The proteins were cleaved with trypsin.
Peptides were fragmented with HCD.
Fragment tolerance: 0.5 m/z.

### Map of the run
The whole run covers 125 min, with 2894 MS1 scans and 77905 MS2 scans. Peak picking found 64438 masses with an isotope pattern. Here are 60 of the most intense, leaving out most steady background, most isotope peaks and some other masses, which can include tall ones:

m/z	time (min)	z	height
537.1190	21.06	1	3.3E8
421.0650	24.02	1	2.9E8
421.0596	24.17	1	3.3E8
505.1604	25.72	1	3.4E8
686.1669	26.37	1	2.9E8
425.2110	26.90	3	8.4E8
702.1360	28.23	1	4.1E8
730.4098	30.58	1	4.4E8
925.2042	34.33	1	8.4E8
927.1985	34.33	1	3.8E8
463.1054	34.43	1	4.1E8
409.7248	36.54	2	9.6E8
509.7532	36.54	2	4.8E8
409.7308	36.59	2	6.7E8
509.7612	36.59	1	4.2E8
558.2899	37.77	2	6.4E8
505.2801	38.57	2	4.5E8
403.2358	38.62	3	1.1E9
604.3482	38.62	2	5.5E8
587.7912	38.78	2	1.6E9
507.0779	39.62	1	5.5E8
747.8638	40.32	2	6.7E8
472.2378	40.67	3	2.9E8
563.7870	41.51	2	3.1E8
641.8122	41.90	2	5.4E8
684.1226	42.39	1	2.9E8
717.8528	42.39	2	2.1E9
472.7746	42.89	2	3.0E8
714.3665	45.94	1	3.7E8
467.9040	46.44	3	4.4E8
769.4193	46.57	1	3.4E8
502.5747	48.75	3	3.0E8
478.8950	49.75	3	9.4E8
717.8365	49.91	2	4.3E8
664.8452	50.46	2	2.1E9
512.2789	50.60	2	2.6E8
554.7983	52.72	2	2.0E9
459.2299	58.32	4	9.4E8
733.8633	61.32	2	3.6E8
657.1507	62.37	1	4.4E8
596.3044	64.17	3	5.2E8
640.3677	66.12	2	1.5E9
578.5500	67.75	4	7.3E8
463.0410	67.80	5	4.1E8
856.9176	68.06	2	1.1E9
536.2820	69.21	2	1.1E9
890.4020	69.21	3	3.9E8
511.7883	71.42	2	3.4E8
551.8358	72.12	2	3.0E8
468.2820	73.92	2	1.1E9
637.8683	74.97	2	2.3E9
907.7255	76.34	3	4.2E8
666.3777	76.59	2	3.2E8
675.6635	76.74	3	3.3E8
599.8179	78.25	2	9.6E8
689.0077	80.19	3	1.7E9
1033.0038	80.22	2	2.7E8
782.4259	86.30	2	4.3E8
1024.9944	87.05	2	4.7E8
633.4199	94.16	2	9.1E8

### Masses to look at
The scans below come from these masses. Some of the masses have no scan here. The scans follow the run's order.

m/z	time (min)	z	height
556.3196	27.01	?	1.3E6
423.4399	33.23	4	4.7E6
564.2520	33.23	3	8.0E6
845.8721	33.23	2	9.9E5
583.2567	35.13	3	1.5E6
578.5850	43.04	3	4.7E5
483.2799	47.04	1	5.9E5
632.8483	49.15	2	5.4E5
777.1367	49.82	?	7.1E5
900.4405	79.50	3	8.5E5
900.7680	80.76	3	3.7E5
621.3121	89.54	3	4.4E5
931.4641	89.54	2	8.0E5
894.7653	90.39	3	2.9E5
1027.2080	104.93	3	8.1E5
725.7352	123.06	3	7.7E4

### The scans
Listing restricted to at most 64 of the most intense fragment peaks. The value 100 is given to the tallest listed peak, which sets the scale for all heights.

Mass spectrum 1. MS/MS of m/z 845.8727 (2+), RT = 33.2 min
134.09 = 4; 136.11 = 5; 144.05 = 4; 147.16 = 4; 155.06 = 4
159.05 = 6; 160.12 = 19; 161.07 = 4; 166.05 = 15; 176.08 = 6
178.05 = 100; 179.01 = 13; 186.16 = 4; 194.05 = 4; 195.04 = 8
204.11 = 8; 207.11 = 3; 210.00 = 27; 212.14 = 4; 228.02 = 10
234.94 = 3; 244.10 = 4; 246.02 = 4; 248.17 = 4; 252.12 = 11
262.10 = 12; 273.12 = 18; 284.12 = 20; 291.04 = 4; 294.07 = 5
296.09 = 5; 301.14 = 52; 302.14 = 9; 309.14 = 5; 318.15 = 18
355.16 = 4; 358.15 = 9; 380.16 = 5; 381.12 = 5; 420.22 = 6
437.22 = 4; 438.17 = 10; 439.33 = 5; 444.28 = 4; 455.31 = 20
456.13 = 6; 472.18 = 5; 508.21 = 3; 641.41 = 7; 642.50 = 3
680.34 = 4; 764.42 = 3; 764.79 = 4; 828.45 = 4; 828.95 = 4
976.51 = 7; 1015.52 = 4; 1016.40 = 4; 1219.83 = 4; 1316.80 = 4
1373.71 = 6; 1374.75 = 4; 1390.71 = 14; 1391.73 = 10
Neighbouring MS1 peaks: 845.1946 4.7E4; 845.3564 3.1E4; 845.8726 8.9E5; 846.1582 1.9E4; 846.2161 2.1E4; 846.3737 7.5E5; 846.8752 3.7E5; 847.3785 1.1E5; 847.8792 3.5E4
Top hit: YHGNAGDSFTWHNGK
Conf.: 99%
Competing matches: none in contention
Explained peaks:
- 147.16: y1
- 159.05: imm. W
- 186.16: y2-H2O
- 204.11: y2
- 273.12: a2
- 284.12: b2-NH3
- 301.14: b2
- 318.15: y3
- 358.15: b3
- 437.22: y4-H2O
- 438.17: y4-NH3
- 444.28: a4
- 455.31: y4
- 456.13: y4 isotope
- 472.18: b4
- 641.41: y5
- 642.50: y5 isotope
- 976.51: y8
- 1390.71: y13
- 1391.73: y13 isotope

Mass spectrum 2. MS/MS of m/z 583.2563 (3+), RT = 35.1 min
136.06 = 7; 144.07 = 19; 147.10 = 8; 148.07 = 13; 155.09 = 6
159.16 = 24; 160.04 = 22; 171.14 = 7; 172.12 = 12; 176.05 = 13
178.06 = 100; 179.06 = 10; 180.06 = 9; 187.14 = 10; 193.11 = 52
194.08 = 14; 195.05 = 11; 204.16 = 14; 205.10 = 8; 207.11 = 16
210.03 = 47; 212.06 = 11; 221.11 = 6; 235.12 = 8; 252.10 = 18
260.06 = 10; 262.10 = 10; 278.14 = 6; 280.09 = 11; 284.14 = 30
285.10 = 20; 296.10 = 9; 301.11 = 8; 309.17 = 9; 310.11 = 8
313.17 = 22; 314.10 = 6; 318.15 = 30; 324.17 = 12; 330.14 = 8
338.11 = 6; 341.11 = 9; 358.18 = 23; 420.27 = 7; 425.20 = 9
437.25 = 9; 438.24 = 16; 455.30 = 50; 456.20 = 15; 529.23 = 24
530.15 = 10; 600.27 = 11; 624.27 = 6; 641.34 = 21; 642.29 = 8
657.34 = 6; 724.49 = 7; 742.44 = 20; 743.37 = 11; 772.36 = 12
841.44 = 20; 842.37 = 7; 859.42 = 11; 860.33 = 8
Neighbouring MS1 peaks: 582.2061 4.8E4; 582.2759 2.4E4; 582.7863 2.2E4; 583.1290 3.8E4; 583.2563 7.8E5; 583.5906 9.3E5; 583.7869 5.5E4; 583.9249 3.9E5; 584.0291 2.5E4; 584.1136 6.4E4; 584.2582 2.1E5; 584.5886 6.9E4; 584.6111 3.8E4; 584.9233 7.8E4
Compared with scan 1, the neutral mass is about 57.02 Da heavier. Recurring here: scan 1's y1, y2, y3, y4 and y5. Shifted by that mass: that scan's b2 to 358.18, b4 to 529.23.
Top hit: [+57.0215]-YHGNAGDSFTWHNGK
Conf.: 55%
Competing matches: YH[+57.0215]GNAGDSFTWHNGK, probability 20%
The doubt is over which residue is modified.
Explained peaks for the first candidate:
- 136.06: imm. Y
- 147.10: y1
- 159.16: imm. W
- 187.14: y2-NH3
- 193.11: a1
- 204.16: y2
- 221.11: b1
- 301.11: b5^2+ or y3-NH3
- 318.15: y3
- 330.14: a2
- 358.18: b2
- 437.25: y4-H2O
- 438.24: y4-NH3
- 455.30: y4
- 456.20: y4 isotope
- 529.23: b4
- 530.15: b4 isotope
- 600.27: b5
- 624.27: y5-NH3
- 641.34: y5
- 642.29: y5 isotope
- 657.34: b6
- 742.44: y6
- 743.37: y6 isotope
- 772.36: b7
- 859.42: b8

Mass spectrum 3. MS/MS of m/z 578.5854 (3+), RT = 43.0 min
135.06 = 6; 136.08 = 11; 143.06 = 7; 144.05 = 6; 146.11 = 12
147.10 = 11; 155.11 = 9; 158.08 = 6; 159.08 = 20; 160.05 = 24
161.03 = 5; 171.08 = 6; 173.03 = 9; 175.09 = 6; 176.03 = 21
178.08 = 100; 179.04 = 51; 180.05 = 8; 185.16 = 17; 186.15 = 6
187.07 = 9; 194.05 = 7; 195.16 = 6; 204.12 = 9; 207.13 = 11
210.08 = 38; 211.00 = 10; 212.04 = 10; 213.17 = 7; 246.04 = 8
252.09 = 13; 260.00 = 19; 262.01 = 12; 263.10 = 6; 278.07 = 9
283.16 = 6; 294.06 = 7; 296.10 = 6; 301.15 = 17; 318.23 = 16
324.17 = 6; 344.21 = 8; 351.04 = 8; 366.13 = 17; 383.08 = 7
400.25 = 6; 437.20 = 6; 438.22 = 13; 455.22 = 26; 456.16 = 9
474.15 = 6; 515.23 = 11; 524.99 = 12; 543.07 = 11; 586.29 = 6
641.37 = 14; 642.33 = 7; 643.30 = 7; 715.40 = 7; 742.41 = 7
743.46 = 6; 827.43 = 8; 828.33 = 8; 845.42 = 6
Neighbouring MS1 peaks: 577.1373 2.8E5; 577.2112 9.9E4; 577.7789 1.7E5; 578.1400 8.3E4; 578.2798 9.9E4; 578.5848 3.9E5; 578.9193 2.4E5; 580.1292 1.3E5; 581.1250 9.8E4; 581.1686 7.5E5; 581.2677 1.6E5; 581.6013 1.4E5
Compared with scan 1, the neutral mass is about 43.00 Da heavier. Shared peaks include scan 1's y1, y2, y3, y4 and y5. Moved by the same mass: that scan's b2 to 344.21, b4 to 515.23.
Top hit: [+43.0058]-YHGNAGDSFTWHNGK
Conf.: 85%
Competing matches: none in contention
Explained peaks:
- 136.08: imm. Y
- 147.10: y1
- 159.08: imm. W
- 204.12: y2
- 207.13: b1
- 301.15: y3-NH3
- 318.23: y3
- 344.21: b2
- 438.22: y4-NH3
- 455.22: y4
- 456.16: y4 isotope
- 515.23: b4
- 586.29: b5
- 641.37: y5
- 642.33: y5 isotope
- 742.41: y6
- 845.42: b8

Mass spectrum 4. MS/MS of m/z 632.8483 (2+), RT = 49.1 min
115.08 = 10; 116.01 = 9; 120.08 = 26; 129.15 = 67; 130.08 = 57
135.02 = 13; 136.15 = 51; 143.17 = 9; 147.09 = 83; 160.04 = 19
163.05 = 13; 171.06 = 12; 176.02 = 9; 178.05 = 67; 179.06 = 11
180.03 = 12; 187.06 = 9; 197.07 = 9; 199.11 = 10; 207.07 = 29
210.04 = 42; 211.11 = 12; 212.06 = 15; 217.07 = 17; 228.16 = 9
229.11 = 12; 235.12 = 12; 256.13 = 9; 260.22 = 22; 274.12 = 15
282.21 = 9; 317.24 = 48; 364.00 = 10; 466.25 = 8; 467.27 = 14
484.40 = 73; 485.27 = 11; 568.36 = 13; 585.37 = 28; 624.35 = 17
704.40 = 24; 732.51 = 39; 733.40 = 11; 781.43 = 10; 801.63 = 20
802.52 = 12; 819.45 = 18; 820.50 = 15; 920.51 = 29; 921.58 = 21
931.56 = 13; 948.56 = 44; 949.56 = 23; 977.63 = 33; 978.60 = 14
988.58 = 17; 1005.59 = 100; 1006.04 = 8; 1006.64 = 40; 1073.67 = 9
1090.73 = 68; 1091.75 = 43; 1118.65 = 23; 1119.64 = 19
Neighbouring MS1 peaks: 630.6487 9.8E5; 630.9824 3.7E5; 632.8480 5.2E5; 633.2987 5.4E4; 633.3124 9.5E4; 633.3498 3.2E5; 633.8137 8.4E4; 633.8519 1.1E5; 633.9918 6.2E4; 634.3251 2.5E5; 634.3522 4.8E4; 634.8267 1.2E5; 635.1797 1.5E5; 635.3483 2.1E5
Top hit: unknown

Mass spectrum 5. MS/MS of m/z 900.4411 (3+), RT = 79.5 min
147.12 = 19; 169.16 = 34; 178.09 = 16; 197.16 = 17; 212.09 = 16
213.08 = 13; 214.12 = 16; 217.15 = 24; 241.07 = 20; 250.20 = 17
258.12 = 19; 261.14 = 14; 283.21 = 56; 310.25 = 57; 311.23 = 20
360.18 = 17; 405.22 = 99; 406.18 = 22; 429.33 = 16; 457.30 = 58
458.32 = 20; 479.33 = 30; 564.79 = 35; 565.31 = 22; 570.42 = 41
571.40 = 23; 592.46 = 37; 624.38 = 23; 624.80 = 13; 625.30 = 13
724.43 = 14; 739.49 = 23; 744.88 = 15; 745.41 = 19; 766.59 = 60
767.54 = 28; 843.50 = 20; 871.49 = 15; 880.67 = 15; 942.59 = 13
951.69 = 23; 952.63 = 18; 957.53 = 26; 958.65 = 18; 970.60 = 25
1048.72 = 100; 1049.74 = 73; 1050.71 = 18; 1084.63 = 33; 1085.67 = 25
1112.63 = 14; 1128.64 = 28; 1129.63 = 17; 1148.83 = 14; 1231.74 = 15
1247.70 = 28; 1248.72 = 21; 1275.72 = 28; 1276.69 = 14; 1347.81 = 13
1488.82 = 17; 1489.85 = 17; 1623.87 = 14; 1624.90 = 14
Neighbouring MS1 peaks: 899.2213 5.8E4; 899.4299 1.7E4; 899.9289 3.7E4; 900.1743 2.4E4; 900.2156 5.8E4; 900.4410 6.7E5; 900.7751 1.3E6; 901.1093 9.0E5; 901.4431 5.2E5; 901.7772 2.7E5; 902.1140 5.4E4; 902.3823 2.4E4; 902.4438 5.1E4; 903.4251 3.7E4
Top hit: C[+57.0215]PFPSRPDNGFVNYPANPVLFYK
Conf.: 99%
Competing matches: none in contention
Explained peaks:
- 147.12: y1
- 258.12: b2
- 310.25: y2
- 405.22: b3
- 406.18: b3 isotope
- 457.30: y3
- 458.32: y3 isotope
- 479.33: b8^2+
- 564.79: b10^2+
- 570.42: y4
- 744.88: b13^2+
- 766.59: y6
- 767.54: y6 isotope
- 880.67: y7
- 951.69: y8
- 957.53: b8
- 958.65: b8 isotope
- 1048.72: y9
- 1049.74: y9 isotope
- 1128.64: b10
- 1129.63: b10 isotope
- 1275.72: b11
- 1276.69: b11 isotope
- 1488.82: b13
- 1489.85: b13 isotope

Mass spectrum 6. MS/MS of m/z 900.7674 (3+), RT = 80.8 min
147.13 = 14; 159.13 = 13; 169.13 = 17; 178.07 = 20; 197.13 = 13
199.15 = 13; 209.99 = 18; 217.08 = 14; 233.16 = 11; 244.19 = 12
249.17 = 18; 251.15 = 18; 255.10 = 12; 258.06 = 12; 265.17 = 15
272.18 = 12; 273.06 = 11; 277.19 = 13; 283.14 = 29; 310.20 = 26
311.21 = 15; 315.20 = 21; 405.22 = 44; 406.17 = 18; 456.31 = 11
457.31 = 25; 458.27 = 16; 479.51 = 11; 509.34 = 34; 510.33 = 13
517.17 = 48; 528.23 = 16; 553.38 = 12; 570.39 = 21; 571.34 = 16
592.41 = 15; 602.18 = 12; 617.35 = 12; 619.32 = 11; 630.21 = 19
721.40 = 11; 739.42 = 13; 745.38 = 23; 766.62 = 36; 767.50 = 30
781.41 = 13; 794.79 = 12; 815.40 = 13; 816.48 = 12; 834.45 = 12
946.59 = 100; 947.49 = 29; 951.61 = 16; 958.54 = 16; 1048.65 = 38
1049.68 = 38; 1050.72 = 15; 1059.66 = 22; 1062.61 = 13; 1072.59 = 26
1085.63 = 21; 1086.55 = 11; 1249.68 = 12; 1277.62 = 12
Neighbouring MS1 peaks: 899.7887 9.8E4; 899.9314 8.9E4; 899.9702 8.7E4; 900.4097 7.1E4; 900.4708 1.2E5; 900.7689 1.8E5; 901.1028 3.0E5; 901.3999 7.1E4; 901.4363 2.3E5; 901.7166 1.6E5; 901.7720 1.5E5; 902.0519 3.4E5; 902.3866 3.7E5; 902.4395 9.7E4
Against scan 5, this peptide measures about 0.98 Da heavier. The peaks in common include that scan's b8^2+, y1, y2, y3, y4, y6, y8 and y9.
Top hit: C[+57.0215]PFPSRPDN[+0.9840]GFVNYPANPVLFYK
Conf.: 65%
Competing matches: none in contention
Explained peaks:
- 147.13: y1
- 258.06: b2
- 310.20: y2
- 405.22: b3
- 457.31: y3
- 479.51: b8^2+
- 553.38: y4-NH3
- 570.39: y4
- 745.38: b6 or b13^2+
- 766.62: y6
- 815.40: y21^3+ or y14^2+
- 951.61: y8
- 1048.65: y9
- 1072.59: b9
- 1277.62: b22^2+

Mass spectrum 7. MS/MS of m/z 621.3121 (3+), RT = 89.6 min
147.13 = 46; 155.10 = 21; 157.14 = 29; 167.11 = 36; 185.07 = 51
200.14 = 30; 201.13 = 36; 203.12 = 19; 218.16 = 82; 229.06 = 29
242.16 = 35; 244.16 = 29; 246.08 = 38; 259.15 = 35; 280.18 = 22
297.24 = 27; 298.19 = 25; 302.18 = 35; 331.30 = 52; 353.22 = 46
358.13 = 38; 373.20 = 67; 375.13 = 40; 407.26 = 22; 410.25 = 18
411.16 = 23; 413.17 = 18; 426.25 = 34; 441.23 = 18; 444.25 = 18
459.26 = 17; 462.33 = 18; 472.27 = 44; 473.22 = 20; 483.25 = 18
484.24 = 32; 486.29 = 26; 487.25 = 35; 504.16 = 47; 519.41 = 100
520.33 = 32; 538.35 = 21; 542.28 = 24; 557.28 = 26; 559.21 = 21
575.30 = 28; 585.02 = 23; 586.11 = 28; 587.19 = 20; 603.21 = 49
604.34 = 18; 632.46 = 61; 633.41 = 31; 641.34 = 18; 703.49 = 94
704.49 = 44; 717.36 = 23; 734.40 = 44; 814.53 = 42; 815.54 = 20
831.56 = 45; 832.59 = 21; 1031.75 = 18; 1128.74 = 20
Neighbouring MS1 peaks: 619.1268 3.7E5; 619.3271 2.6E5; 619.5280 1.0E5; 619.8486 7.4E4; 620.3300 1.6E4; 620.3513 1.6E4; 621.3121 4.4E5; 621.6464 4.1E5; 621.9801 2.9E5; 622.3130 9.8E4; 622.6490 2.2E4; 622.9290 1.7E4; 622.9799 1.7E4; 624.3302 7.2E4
Top hit: MNEEVMPSIQALGMLAK
Conf.: 99%
Competing matches: none in contention
Explained peaks:
- 147.13: y1
- 200.14: y2-H2O
- 218.16: y2
- 229.06: b2-NH3
- 246.08: b2
- 331.30: y3
- 375.13: b3
- 444.25: y4-H2O
- 462.33: y4
- 486.29: b4-H2O
- 504.16: b4
- 519.41: y5
- 520.33: y5 isotope
- 575.30: a5
- 603.21: b5
- 604.34: b5 isotope
- 632.46: y6
- 633.41: y6 isotope
- 703.49: y7
- 704.49: y7 isotope
- 717.36: b6-NH3
- 734.40: b6
- 831.56: y8
- 832.59: y8 isotope
- 1031.75: y10
- 1128.74: y11

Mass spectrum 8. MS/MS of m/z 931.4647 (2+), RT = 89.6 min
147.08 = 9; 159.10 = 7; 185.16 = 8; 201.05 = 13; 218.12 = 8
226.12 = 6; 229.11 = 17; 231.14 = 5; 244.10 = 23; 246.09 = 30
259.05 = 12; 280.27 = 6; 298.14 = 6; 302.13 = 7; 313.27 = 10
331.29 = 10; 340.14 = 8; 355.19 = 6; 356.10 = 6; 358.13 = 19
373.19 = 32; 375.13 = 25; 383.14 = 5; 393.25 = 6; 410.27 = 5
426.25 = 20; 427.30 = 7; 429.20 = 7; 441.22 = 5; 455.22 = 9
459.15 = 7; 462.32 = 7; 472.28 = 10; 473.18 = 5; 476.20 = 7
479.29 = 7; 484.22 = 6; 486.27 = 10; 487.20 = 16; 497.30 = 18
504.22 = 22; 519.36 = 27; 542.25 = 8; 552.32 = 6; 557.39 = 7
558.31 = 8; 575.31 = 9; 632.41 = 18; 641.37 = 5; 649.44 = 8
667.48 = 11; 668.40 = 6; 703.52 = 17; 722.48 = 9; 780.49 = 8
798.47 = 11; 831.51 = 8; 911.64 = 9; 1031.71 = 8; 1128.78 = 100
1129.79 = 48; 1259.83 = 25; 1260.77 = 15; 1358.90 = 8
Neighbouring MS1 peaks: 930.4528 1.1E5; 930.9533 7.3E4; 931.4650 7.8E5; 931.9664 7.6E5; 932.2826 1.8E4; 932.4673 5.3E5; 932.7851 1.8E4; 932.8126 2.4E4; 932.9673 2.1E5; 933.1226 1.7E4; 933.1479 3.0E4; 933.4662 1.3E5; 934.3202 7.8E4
Same neutral mass as scan 7, in a different charge state and at about the same time. Recurring here: scan 7's y1, y3, y4, y5, y6, y7, y10 and y11.
Top hit: MNEEVMPSIQALGMLAK
Conf.: 99%
Competing matches: none in contention
Explained peaks:
- 147.08: y1
- 218.12: a2 or y2
- 229.11: b2-NH3
- 246.09: b2
- 313.27: y3-H2O
- 331.29: y3
- 358.13: b3-NH3
- 375.13: b3
- 462.32: y4
- 476.20: a4
- 486.27: b4-H2O
- 487.20: b4-NH3
- 504.22: b4
- 519.36: y5
- 575.31: a5
- 632.41: y6
- 703.52: y7
- 1031.71: y10
- 1128.78: y11
- 1129.79: y11 isotope
- 1259.83: y12
- 1260.77: y12 isotope
- 1358.90: y13

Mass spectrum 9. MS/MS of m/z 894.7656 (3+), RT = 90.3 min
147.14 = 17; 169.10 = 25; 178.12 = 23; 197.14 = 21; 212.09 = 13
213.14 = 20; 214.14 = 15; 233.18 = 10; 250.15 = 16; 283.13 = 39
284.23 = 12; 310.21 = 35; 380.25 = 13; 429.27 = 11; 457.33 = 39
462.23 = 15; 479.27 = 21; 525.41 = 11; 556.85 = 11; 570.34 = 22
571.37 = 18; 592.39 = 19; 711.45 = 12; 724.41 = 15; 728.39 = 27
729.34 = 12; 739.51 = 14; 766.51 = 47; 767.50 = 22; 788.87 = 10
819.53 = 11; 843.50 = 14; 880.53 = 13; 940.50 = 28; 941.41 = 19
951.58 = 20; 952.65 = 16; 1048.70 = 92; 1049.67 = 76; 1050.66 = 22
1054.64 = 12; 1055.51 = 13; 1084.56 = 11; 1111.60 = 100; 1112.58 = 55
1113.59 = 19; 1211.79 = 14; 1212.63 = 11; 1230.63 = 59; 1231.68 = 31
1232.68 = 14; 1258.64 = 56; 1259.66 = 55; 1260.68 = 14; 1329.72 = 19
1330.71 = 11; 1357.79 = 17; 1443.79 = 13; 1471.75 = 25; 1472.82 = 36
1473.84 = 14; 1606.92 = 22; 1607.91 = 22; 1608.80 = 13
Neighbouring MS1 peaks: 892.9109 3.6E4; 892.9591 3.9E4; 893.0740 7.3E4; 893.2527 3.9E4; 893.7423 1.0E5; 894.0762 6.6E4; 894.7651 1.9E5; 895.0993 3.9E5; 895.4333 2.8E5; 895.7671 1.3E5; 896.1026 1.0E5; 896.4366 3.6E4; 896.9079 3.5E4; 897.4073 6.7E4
Top hit: C[+57.0215]PFPSRPDN[-17.0265]GFVNYPANPVLFYK
Conf.: 35%
Competing matches: none in contention
Explained peaks:
- 147.14: y1
- 310.21: y2
- 457.33: y3
- 479.27: b8^2+
- 570.34: y4
- 728.39: b6-NH3
- 729.34: b6-NH3 isotope
- 766.51: y6
- 767.50: y6 isotope
- 880.53: y7
- 940.50: b8-NH3
- 941.41: b8-NH3 isotope
- 951.58: y8
- 1048.70: y9
- 1049.67: y9 isotope
- 1054.64: b9
- 1111.60: b10
- 1112.58: b10 isotope
- 1211.79: y10
- 1212.63: y10 isotope
- 1258.64: b11
- 1259.66: b11 isotope
- 1357.79: b12
- 1471.75: b13

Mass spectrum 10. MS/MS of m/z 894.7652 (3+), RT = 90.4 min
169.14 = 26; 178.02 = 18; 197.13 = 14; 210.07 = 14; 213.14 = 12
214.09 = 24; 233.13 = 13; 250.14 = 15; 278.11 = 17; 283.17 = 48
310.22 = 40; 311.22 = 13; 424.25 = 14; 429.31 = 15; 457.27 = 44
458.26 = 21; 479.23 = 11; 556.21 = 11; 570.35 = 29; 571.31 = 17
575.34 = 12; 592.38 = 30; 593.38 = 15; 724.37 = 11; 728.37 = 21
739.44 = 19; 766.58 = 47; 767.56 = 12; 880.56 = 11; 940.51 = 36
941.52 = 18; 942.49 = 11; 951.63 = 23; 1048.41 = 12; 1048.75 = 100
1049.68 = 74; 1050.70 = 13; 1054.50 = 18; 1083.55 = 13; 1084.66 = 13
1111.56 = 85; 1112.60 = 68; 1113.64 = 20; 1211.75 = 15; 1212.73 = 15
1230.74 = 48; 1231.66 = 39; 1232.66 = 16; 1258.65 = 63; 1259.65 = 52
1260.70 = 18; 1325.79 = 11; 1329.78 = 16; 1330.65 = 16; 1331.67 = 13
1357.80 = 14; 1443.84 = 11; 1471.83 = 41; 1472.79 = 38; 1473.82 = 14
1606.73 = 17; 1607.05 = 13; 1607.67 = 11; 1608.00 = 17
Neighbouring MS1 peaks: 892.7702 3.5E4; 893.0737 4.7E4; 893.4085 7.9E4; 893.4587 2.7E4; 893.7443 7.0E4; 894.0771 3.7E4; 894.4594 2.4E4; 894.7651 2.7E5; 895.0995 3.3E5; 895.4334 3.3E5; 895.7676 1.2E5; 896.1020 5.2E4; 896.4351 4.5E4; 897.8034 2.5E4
Relative to scan 5, the neutral mass is about 17.03 Da lighter. Recurring here: scan 5's y2, y3, y4, y6, y7, y8 and y9. Moved by the same mass: that scan's b8 to 940.51, b10 to 1111.56, b11 to 1258.65, b13 to 1471.83.
Top hit: C[+39.9949]PFPSRPDNGFVNYPANPVLFYK
Conf.: 65%
Competing matches: none in contention
Explained peaks:
- 213.14: a2
- 310.22: y2
- 457.27: y3
- 570.35: y4
- 728.37: b6
- 766.58: y6
- 767.56: y6 isotope
- 880.56: y7
- 940.51: b8
- 941.52: b8 isotope
- 951.63: y8
- 1048.75: y9
- 1049.68: y9 isotope
- 1054.50: b9
- 1083.55: a10
- 1111.56: b10
- 1112.60: b10 isotope
- 1211.75: y10
- 1212.73: y21-H2O^2+
- 1258.65: b11
- 1259.65: b11 isotope
- 1325.79: y11
- 1357.80: b12
- 1471.83: b13
- 1472.79: b13 isotope

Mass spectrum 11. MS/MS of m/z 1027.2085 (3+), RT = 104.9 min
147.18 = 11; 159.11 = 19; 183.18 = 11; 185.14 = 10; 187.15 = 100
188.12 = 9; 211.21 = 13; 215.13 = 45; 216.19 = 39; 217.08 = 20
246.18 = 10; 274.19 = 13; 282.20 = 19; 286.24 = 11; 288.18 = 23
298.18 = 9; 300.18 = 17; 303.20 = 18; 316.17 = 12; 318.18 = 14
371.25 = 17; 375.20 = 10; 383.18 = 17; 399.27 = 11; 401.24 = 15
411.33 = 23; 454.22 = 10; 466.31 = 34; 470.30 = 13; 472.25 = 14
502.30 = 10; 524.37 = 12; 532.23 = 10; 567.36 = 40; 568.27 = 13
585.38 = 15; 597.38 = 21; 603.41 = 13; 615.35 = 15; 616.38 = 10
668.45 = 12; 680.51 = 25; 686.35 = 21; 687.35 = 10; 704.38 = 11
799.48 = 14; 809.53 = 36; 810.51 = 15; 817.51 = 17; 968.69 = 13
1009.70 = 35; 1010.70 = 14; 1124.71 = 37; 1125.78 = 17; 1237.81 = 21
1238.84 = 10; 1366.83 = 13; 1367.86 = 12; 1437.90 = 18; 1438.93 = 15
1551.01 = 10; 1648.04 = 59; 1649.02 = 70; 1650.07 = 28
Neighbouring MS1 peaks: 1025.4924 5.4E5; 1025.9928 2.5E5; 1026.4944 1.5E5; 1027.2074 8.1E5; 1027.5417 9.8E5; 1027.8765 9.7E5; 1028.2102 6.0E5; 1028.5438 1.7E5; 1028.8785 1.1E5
Top hit: DVTDTTALITWSKPLAEIDSIELTYGVK
Conf.: 99%
Competing matches: none in contention
Explained peaks:
- 147.18: y1
- 159.11: imm. W
- 187.15: a2
- 215.13: b2
- 246.18: y2
- 286.24: y3-NH3
- 288.18: a3
- 298.18: b3-H2O
- 303.20: y3
- 316.17: b3
- 466.31: y4
- 532.23: b5
- 567.36: y5
- 568.27: y5 isotope
- 615.35: b6-H2O
- 680.51: y6
- 686.35: b7-H2O
- 687.35: b7-H2O isotope
- 704.38: b7
- 799.48: b8-H2O
- 809.53: y7
- 810.51: y7 isotope
- 817.51: b8
- 1009.70: y9
- 1010.70: y9 isotope
- 1124.71: y10
- 1125.78: y10 isotope
- 1237.81: y11
- 1238.84: y11 isotope
- 1366.83: y12
- 1367.86: y12 isotope
- 1437.90: y13
- 1438.93: y13 isotope
- 1551.01: y14
- 1648.04: y15
- 1649.02: y15 isotope

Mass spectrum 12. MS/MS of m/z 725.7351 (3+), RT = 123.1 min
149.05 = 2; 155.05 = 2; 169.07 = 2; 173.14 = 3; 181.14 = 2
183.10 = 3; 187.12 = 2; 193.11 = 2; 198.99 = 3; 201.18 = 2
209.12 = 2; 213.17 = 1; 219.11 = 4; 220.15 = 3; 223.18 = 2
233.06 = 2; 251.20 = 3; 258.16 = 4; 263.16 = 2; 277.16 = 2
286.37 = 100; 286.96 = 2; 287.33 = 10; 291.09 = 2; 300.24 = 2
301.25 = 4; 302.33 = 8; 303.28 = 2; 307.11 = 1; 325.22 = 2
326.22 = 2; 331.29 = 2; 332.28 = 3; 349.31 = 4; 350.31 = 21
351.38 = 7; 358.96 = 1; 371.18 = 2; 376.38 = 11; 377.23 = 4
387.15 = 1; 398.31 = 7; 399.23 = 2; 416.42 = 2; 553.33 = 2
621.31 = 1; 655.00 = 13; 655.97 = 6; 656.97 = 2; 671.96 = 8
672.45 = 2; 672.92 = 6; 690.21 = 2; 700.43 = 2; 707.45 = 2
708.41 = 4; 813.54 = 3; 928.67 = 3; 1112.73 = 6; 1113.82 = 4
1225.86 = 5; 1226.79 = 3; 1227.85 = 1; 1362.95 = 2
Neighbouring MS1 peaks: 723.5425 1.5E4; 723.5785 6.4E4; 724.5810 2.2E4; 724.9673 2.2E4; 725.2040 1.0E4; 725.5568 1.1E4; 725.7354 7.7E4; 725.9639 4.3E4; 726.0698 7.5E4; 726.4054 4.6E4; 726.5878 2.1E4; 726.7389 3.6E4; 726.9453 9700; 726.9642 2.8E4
Top hit: [+42.0106]-SSLGEAIIHLAIDLFHQIR
Conf.: 99%
Competing matches: none in contention
Explained peaks:
- 302.33: a3
- 398.31: y3-H2O
- 399.23: y3-H2O isotope
- 416.42: y3
- 928.67: y7
- 1112.73: y9
- 1113.82: y9 isotope
- 1225.86: y10
- 1226.79: y10 isotope

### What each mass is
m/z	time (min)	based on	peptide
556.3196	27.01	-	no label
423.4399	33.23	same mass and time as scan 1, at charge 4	YHGNAGDSFTWHNGK
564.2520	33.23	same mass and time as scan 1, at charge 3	YHGNAGDSFTWHNGK
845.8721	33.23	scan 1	YHGNAGDSFTWHNGK
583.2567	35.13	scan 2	[+57.0215]-YHGNAGDSFTWHNGK (uncertain)
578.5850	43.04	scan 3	[+43.0058]-YHGNAGDSFTWHNGK
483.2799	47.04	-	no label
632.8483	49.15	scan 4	no label
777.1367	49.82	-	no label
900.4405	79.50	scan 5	C[+57.0215]PFPSRPDNGFVNYPANPVLFYK
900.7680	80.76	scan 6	C[+57.0215]PFPSRPDN[+0.9840]GFVNYPANPVLFYK (uncertain)
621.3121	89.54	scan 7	MNEEVMPSIQALGMLAK
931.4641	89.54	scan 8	MNEEVMPSIQALGMLAK
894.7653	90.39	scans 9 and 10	C[+39.9949]PFPSRPDNGFVNYPANPVLFYK (uncertain)
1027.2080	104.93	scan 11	DVTDTTALITWSKPLAEIDSIELTYGVK
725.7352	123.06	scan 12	[+42.0106]-SSLGEAIIHLAIDLFHQIR